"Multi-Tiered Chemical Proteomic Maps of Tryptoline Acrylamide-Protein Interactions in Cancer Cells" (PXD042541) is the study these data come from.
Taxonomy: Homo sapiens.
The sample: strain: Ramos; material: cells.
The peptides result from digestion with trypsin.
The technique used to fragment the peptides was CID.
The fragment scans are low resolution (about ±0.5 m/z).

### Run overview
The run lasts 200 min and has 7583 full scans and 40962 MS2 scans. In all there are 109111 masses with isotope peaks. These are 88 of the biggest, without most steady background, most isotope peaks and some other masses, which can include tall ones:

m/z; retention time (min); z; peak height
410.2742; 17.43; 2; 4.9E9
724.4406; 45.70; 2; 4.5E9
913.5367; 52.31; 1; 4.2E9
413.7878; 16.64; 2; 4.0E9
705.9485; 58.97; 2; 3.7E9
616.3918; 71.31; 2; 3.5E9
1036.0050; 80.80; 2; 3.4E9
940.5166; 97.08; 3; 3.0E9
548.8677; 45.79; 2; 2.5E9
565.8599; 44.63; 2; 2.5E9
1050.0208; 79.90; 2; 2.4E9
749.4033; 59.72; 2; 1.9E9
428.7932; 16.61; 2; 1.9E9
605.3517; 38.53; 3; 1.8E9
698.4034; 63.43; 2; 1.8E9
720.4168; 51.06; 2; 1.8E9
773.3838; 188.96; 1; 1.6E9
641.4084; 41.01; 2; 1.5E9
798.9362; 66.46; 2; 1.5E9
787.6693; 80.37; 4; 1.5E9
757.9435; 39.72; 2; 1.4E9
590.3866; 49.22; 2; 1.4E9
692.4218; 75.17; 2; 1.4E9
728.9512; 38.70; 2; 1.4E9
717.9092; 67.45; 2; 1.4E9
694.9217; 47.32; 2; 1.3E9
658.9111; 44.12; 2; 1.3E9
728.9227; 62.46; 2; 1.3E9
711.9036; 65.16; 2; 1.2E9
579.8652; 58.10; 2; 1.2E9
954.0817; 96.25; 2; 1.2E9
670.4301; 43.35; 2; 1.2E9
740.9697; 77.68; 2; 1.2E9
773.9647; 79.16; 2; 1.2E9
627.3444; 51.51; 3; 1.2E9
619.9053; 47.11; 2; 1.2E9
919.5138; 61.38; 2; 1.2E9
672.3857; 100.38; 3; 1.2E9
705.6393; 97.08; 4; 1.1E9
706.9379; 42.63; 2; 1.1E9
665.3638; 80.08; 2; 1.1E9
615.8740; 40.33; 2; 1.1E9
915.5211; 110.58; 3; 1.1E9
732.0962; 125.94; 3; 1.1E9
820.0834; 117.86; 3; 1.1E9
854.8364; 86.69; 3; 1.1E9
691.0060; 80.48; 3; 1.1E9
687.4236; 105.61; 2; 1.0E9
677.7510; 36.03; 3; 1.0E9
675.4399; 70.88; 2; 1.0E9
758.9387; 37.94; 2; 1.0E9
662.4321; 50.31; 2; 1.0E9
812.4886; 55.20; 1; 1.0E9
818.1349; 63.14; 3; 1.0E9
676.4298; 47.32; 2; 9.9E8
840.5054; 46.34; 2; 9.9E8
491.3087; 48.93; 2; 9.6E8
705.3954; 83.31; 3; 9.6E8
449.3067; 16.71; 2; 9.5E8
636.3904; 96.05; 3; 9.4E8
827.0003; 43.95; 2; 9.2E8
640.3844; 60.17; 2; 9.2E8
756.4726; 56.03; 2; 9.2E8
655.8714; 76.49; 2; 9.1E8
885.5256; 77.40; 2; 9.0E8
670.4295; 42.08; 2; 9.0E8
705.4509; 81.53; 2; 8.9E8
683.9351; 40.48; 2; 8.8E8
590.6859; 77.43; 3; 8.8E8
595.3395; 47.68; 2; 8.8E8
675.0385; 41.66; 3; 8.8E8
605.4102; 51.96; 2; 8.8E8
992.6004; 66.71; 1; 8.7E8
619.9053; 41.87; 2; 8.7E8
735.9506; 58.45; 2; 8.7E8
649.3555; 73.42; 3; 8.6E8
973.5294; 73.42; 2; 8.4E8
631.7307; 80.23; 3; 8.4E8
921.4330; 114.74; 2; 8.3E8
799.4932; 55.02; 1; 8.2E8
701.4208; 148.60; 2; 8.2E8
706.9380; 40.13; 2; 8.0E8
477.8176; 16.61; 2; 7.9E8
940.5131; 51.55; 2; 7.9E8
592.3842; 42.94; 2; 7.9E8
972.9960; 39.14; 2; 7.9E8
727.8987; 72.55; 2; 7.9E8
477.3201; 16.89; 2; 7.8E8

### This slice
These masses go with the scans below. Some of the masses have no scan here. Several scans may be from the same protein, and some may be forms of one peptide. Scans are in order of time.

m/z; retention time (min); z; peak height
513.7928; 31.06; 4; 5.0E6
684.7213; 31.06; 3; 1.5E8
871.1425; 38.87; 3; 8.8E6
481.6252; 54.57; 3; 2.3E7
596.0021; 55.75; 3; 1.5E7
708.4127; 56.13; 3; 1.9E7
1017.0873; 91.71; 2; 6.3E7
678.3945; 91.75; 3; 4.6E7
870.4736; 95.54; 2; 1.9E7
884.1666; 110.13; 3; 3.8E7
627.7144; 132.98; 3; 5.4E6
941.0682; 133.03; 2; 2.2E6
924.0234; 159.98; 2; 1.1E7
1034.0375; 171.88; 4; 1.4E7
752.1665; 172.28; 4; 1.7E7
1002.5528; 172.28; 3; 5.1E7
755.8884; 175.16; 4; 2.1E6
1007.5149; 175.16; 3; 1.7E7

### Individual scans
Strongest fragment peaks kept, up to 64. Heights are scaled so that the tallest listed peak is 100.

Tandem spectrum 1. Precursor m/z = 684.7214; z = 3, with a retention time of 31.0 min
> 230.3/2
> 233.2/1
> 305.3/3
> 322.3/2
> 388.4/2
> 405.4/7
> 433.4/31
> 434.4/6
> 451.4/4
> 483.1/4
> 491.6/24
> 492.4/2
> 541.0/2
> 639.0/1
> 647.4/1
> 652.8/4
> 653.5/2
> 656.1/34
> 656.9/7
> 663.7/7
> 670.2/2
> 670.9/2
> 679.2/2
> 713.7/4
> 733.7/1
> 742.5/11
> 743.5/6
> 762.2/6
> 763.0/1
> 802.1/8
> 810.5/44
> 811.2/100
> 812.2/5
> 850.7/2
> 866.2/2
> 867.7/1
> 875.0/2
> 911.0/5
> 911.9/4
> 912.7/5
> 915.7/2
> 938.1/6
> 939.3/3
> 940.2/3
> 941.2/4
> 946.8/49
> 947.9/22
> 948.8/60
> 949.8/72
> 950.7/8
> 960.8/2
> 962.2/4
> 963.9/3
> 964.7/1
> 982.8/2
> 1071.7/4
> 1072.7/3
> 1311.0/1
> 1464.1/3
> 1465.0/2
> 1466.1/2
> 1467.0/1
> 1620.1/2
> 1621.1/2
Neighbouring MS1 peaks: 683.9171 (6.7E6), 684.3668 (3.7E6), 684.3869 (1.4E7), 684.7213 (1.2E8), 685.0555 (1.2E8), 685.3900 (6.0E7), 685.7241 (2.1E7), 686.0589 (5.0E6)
Peaks accounted for:
y_1: 451.4
y_5^2: 491.6
y_8^2: 656.1
y_9^2: 713.7
y_10^2: 762.2
y_11^2: 810.5
b_1: 433.4
b_4: 742.5
b_7: 1071.7
a_1: 405.4
b_1 13C: 434.4
b_4 13C: 743.5
b_7 13C: 1072.7
Top candidate: [TMTpro]-QPPDVTENPYRK[TMTpro]
Reliability: 0.99
From: CWF19-like protein 1 (CWF19L1, Q69YN2)

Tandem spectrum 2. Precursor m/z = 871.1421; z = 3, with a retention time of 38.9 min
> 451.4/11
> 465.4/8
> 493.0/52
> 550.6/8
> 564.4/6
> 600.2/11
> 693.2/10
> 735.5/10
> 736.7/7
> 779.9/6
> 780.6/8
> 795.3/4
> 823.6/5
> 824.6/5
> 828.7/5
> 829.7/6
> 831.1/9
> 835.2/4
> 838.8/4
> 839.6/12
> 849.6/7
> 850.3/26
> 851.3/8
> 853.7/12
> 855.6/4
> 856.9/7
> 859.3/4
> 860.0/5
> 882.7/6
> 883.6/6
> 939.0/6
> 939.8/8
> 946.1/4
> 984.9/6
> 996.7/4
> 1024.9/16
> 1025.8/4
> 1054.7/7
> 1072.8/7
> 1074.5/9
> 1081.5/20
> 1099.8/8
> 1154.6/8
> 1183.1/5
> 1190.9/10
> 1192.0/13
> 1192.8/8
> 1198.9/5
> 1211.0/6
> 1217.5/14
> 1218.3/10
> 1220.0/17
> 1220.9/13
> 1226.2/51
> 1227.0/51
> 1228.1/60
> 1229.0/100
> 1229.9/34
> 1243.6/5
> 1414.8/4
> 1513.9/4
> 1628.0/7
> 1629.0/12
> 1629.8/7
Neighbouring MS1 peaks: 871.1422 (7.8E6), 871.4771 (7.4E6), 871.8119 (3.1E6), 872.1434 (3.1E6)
Peaks accounted for:
y_1: 451.4
y_3^2: 493.0
y_4: 1099.8
y_4^2: 550.6
y_5: 1198.9
y_5^2: 600.2
y_7^2: 693.2
y_9^2: 779.9
y_12^2: 939.0
y_14^2: 1024.9
y_15^2: 1074.5
b_1: 465.4
b_2: 564.4
b_4: 735.5
Top candidate: [TMTpro]-C[Carbamidomethyl]VGNFGNSSGEVDTK[TMTpro]K[TMTpro]
Reliability: 0.99
From: CWF19-like protein 1 (CWF19L1, Q69YN2)

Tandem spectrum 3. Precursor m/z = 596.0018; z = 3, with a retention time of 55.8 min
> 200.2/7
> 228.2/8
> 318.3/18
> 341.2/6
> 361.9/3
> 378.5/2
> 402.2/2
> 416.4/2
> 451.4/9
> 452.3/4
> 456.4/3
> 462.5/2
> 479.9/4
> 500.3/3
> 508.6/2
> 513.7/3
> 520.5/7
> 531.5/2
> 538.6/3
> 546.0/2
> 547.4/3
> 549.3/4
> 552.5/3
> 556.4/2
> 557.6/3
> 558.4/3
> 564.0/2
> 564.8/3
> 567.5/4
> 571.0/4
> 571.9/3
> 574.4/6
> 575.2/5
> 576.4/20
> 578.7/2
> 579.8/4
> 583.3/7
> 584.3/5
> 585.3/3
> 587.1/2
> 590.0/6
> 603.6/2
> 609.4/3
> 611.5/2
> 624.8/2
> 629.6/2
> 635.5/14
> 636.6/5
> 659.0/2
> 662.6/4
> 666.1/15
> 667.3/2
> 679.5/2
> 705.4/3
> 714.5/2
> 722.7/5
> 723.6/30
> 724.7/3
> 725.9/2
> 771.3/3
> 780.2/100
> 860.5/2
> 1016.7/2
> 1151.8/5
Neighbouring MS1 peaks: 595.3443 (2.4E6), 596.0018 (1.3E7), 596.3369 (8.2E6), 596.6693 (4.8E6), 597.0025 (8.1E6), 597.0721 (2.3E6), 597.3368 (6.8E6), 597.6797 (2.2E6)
Peaks accounted for:
y_1: 451.4
y_3: 635.5
y_3^2: 318.3
y_4: 722.7
y_4^2: 361.9
y_6^2: 479.9
y_9^2: 666.1
y_10^2: 723.6
y_11^2: 780.2
b_2: 228.2
b_3: 341.2
b_4: 456.4
b_10: 1151.8
b_10^2: 576.4
b_11^2: 624.8
a_2: 200.2
y_3 13C: 636.6
Top candidate: NILDFPQHVSPSK[TMTpro]
Reliability: 0.99
From: Thimet oligopeptidase (THOP1, P52888)

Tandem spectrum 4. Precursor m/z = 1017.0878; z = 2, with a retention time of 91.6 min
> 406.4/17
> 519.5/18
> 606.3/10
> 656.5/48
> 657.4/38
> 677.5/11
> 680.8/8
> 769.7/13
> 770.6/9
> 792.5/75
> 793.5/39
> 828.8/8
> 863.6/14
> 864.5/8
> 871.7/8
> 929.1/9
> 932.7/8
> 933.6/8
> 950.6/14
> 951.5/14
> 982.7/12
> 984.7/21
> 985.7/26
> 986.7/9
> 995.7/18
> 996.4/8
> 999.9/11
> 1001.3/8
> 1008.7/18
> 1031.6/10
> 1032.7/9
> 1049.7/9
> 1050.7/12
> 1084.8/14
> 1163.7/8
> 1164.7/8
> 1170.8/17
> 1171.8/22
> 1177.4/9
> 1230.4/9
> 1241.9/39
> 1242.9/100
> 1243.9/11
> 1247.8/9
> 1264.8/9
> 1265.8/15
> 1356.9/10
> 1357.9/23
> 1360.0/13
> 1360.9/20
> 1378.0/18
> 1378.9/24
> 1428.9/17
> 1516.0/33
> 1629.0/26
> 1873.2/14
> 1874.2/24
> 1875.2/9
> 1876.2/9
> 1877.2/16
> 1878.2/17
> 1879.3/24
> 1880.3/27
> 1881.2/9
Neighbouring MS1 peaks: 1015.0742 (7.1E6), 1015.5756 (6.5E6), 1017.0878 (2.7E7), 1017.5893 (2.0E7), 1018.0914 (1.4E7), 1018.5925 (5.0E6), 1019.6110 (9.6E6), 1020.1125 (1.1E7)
Peaks accounted for:
y_6: 656.5
y_7: 769.7
y_9: 984.7
y_11: 1170.8
y_12: 1241.9
y_13: 1356.9
b_1: 406.4
b_2: 519.5
b_4: 677.5
b_5: 792.5
b_6: 863.6
b_7: 950.6
b_8: 1049.7
b_9: 1163.7
b_10: 1264.8
b_11: 1378.0
b_7-18: 932.7
b_8-18: 1031.6
b_10-17: 1247.8
b_5 13C: 793.5
b_6 13C: 864.5
Top candidate: [TMTpro]-TLSADASVNTLPVVVSR
Reliability: 0.99
From: La-related protein 4B (LARP4B, Q92615)

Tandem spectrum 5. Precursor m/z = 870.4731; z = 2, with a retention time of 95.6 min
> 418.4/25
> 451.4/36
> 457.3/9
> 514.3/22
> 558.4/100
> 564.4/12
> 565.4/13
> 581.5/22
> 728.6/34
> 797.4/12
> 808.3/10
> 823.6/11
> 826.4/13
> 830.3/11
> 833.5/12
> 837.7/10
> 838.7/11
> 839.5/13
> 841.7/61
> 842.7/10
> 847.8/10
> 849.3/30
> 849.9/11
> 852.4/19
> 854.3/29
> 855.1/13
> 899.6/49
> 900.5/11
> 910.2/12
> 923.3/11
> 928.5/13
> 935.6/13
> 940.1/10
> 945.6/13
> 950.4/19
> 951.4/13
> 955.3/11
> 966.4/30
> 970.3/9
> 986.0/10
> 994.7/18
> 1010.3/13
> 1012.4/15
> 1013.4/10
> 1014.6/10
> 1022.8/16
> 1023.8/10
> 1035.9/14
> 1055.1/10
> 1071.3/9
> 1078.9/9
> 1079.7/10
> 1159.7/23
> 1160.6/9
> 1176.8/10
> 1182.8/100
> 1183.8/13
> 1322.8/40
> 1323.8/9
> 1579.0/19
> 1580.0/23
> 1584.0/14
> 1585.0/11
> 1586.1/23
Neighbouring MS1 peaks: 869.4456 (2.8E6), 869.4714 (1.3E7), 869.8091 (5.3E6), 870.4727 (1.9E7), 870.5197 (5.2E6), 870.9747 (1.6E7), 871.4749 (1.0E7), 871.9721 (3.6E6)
Peaks accounted for:
y_4: 457.3
y_5: 558.4
y_8: 899.6
y_10: 1159.7
y_11: 1322.8
b_1: 418.4
b_2: 581.5
b_3: 728.6
b_4: 841.7
b_7: 1182.8
b_4-18: 823.6
b_4 13C: 842.7
y_8 13C: 900.5
y_10 13C: 1160.6
b_7 13C: 1183.8
y_11 13C: 1323.8
Top candidate: [TMTpro]-LYFLPEDTPQGR
Reliability: 0.99
From: AT-rich interactive domain-containing protein 5B (ARID5B, Q14865)

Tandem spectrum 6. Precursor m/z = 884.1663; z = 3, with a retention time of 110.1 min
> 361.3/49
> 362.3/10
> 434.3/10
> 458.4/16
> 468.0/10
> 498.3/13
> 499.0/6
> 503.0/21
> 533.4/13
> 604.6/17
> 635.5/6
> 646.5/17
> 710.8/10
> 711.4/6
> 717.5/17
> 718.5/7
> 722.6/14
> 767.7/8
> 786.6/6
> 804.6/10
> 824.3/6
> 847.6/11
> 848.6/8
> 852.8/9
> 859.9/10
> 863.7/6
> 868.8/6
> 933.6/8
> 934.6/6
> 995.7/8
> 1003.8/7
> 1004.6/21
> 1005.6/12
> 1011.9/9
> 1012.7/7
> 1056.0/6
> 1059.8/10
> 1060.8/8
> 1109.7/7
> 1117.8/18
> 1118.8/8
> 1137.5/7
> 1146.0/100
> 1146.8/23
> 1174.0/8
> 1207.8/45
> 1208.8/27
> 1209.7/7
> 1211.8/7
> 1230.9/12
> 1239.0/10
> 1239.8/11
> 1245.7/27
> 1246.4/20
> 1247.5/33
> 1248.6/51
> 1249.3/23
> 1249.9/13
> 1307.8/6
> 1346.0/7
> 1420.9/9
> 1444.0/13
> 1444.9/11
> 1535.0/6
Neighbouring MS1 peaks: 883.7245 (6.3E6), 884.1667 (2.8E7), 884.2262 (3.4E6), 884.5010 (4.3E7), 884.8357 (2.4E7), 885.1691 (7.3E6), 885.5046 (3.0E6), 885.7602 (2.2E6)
Peaks accounted for:
y_2: 361.3
y_5: 995.7
y_5^2: 498.3
y_7: 1207.8
y_7^2: 604.6
y_9: 1420.9
y_9^2: 710.8
y_10^2: 767.7
y_11^2: 824.3
y_12^2: 859.9
y_16^2: 1059.8
b_1: 434.3
b_2: 533.4
b_3: 646.5
b_4: 717.5
b_5: 804.6
b_6: 933.6
b_7: 1004.6
b_7^2: 503.0
b_8: 1117.8
b_9: 1230.9
b_11: 1444.0
b_11^2: 722.6
b_16^2: 1146.0
b_17^2: 1239.0
b_5-18: 786.6
y_3-18 or b_6-18^2: 458.4
y_2 13C: 362.3
b_4 13C: 718.5
b_7 13C: 1005.6
b_8 13C: 1118.8
y_7 13C: 1208.8
b_11 13C: 1444.9
Top candidate: [TMTpro]-EVLASEAILNVPDK[TMTpro]SDWR
Reliability: 0.99
From: CWF19-like protein 1 (CWF19L1, Q69YN2)

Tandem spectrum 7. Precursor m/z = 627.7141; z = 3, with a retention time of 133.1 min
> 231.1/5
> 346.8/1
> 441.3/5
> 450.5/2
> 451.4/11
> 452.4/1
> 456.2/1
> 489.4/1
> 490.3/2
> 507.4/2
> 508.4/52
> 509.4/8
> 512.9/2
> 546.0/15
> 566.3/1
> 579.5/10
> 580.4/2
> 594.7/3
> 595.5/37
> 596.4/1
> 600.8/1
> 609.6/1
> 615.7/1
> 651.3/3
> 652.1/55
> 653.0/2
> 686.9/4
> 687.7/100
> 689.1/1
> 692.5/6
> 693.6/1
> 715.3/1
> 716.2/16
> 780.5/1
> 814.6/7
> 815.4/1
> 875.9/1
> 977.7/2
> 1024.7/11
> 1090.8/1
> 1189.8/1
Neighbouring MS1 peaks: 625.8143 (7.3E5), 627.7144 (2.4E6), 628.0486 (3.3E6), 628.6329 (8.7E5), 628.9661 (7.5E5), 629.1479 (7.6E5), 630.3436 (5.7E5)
Peaks accounted for:
y_1: 451.4
y_2: 508.4
y_3: 579.5
y_4: 692.5
b_7^2: 546.0
b_8: 1189.8
b_8^2: 595.5
b_9^2: 652.1
b_10^2: 687.7
b_11^2: 716.2
y_2-18: 490.3
y_1 13C: 452.4
y_2 13C: 509.4
y_3 13C: 580.4
y_4 13C: 693.6
Top candidate: [TMTpro]-SLEDLDLVIAGK[TMTpro]
Reliability: 0.99
From: AT-rich interactive domain-containing protein 5B (ARID5B, Q14865)

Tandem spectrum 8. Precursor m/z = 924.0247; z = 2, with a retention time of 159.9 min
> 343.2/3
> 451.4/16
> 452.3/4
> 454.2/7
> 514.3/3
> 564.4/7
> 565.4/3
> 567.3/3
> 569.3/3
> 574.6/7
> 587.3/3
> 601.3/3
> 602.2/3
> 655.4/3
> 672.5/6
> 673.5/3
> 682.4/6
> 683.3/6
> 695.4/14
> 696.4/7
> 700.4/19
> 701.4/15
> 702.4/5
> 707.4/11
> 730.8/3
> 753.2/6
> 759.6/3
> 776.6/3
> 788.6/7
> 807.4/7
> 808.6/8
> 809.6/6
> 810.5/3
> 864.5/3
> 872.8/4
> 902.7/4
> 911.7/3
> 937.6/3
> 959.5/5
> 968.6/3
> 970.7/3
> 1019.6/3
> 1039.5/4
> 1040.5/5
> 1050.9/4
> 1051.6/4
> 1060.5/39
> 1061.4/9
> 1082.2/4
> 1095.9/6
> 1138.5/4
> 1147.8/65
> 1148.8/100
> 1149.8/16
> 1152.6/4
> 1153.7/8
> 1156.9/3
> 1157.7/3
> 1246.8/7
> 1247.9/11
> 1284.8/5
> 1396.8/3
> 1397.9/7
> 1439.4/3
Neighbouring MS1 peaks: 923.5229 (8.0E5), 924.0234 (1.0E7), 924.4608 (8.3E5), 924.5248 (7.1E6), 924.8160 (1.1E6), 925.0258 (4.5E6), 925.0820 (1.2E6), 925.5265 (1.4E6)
Peaks accounted for:
y_1: 451.4
y_2: 564.4
y_3: 695.4
y_4: 808.6
y_5: 937.6
y_7: 1147.8
y_8: 1246.8
b_5: 601.3
b_6: 700.4
b_9: 1039.5
b_10: 1152.6
b_12: 1396.8
b_6-18: 682.4
y_1 13C: 452.3
y_2 13C: 565.4
y_3 13C: 696.4
Top candidate: LDEGWVPLEIMIK[TMTpro]
Reliability: 0.99
From: Lupus La protein (SSB, P05455)

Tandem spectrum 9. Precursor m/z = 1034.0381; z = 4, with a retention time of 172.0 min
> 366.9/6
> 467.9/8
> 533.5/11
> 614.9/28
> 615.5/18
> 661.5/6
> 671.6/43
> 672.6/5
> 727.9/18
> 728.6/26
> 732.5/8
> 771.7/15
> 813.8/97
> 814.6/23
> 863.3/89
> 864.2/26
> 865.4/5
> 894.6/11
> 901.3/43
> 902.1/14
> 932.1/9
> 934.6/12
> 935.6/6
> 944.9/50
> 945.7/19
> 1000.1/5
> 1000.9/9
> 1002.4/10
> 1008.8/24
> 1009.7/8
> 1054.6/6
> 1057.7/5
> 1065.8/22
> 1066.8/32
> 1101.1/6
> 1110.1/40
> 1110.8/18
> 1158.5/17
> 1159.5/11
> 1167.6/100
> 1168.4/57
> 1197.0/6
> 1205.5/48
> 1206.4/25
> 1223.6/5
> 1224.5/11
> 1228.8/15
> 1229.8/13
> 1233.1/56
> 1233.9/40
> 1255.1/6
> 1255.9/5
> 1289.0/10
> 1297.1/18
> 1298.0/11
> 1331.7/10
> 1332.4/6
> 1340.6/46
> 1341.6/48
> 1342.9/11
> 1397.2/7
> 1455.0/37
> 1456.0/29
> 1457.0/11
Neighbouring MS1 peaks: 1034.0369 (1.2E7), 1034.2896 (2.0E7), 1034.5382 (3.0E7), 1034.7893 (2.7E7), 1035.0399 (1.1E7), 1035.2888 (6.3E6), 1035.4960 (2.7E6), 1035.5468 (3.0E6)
Peaks accounted for:
y_12^2: 813.8
y_13^2: 863.3
y_14^2: 944.9
y_15^2: 1008.8
y_17^2: 1110.1
y_18^2: 1167.6
y_19^2: 1233.1
y_20^2: 1297.1
y_21^2: 1340.6
y_22^2: 1397.2
b_3: 661.5
b_4: 732.5
b_4^2: 366.9
b_6: 934.6
b_6^2: 467.9
b_7: 1065.8
b_7^2: 533.5
b_8: 1228.8
b_9: 1341.6
b_9^2: 671.6
b_10: 1455.0
b_11^2: 771.7
b_13^2: 901.3
b_15^2: 1002.4
b_18^2: 1205.5
y_28^3 or y_18-18^2: 1158.5
b_6 13C: 935.6
b_8 13C: 1229.8
b_10 13C: 1456.0
Top candidate: [TMTpro]-ENLASDMYLISQMDSDQYVPITTVANLDHIK[TMTpro]
Reliability: 0.99
From: La-related protein 4B (LARP4B, Q92615)

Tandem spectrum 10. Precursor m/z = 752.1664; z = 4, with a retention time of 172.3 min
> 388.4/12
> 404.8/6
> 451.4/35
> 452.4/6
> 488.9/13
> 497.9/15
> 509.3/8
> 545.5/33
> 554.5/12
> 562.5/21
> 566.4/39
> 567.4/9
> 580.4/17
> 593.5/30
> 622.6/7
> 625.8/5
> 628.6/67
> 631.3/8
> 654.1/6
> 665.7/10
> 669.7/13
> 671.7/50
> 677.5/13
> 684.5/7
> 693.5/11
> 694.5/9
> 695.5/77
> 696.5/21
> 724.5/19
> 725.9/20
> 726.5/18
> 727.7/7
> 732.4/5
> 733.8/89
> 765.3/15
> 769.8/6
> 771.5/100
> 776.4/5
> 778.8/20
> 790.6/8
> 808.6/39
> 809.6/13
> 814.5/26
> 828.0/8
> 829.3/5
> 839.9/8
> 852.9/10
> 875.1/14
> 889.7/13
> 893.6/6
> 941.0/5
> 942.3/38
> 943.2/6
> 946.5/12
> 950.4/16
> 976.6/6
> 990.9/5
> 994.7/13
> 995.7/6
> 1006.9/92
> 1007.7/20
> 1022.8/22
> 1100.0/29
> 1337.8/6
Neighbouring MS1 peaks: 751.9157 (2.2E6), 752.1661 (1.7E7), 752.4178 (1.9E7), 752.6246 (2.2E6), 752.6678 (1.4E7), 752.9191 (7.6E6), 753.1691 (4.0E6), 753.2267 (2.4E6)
Peaks accounted for:
y_1: 451.4
y_2: 566.4
y_3: 695.5
y_4: 808.6
y_4^2: 404.8
y_6^2: 562.5
y_7^2: 778.8
y_10^2: 950.4
y_11^3: 671.7
b_2: 509.3
b_6: 893.6
b_8^2: 554.5
b_10: 1337.8
b_10^2: 669.7
b_11^2: 725.9
b_12^2: 942.3
b_14^2: 1100.0
y_3-18: 677.5
y_4-18: 790.6
y_5^2 or b_7^2: 497.9
y_5 or b_7: 994.7
y_11^2 or b_13^2: 1006.9
y_1 13C: 452.4
y_2 13C: 567.4
y_3 13C: 696.5
y_4 13C: 809.6
Top candidate: [TMTpro]-GFPTDATLDDIK[TMTpro]EWLEDK[TMTpro]
Reliability: 0.99
From: Lupus La protein (SSB, P05455)

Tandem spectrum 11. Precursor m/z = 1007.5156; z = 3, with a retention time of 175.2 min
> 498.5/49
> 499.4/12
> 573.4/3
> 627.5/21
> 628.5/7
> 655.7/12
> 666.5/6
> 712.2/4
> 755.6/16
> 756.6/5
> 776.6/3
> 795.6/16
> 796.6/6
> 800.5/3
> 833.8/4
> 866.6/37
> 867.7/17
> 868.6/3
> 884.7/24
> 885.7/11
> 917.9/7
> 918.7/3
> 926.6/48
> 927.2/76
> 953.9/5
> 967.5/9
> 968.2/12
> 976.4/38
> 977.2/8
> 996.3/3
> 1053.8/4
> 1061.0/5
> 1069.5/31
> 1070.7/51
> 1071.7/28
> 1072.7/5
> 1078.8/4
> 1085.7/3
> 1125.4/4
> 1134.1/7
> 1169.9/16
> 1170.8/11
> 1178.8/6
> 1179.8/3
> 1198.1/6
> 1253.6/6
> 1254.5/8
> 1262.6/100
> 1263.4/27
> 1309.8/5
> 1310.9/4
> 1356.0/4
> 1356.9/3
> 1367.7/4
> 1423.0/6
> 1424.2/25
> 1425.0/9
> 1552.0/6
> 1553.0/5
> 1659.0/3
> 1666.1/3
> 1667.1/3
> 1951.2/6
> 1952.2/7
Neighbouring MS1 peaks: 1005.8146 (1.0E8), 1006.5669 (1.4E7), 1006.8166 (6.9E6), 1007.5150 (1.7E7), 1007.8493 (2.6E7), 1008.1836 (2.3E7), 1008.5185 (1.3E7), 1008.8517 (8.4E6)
Peaks accounted for:
y_4: 498.5
y_5: 627.5
y_6: 755.6
y_7: 884.7
y_8: 1070.7
y_9: 1169.9
y_10: 1356.0
b_3: 666.5
b_4: 795.6
b_5: 866.6
b_8: 1178.8
b_9: 1309.8
b_9^2: 655.7
b_10: 1423.0
b_11: 1552.0
b_11^2: 776.6
b_12^2: 833.8
b_13^2: 926.6
b_14: 1951.2
b_14^2: 976.4
b_15^2: 1069.5
y_8-17: 1053.8
y_4 13C: 499.4
y_5 13C: 628.5
y_6 13C: 756.6
b_4 13C: 796.6
y_7 13C: 885.7
y_8 13C: 1071.7
y_9 13C: 1170.8
b_8 13C: 1179.8
y_10 13C: 1356.9
b_11 13C: 1553.0
b_14 13C: 1952.2
Top candidate: [TMTpro]-DFVEAPSQMLENWVWEQEPLLR
Reliability: 0.99
From: Thimet oligopeptidase (THOP1, P52888)

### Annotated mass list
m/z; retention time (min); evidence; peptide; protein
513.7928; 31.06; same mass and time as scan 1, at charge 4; [TMTpro]-QPPDVTENPYRK[TMTpro]; CWF19L1
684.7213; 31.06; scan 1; [TMTpro]-QPPDVTENPYRK[TMTpro]; CWF19L1
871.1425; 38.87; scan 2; [TMTpro]-C[Carbamidomethyl]VGNFGNSSGEVDTK[TMTpro]K[TMTpro]; CWF19L1
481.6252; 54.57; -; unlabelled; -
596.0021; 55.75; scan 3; NILDFPQHVSPSK[TMTpro]; THOP1
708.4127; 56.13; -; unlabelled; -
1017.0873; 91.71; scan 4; [TMTpro]-TLSADASVNTLPVVVSR; LARP4B
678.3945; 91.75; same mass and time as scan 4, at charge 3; [TMTpro]-TLSADASVNTLPVVVSR; LARP4B
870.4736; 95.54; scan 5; [TMTpro]-LYFLPEDTPQGR; ARID5B
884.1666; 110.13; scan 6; [TMTpro]-EVLASEAILNVPDK[TMTpro]SDWR; CWF19L1
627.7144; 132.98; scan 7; [TMTpro]-SLEDLDLVIAGK[TMTpro]; ARID5B
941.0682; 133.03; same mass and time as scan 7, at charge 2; [TMTpro]-SLEDLDLVIAGK[TMTpro]; ARID5B
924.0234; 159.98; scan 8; LDEGWVPLEIMIK[TMTpro]; SSB
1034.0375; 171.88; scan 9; [TMTpro]-ENLASDMYLISQMDSDQYVPITTVANLDHIK[TMTpro]; LARP4B
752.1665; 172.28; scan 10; [TMTpro]-GFPTDATLDDIK[TMTpro]EWLEDK[TMTpro]; SSB
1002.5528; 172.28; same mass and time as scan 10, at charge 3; [TMTpro]-GFPTDATLDDIK[TMTpro]EWLEDK[TMTpro]; SSB
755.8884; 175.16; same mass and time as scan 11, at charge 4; [TMTpro]-DFVEAPSQMLENWVWEQEPLLR; THOP1
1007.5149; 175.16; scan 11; [TMTpro]-DFVEAPSQMLENWVWEQEPLLR; THOP1

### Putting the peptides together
- Scans 1, 2 and 6: 3 peptides of CWF19-like protein 1 (CWF19L1, Q69YN2). These scans cover residues 160-175, 257-268 and 492-509 of its 538 residues.
- Scans 3 and 11: 2 peptides of Thimet oligopeptidase (THOP1, P52888). These scans cover residues 80-92 and 499-520 of its 689 residues.
- Scans 4 and 9: 2 peptides of La-related protein 4B (LARP4B, Q92615). These scans cover residues 171-201 and 566-582 of its 738 residues.
- Scans 5 and 7: 2 peptides of AT-rich interactive domain-containing protein 5B (ARID5B, Q14865). These scans cover residues 75-86 and 1015-1026 of its 1188 residues.
- Scans 8 and 10: 2 peptides of Lupus La protein (SSB, P05455). These scans cover residues 42-54 and 117-134 of its 408 residues.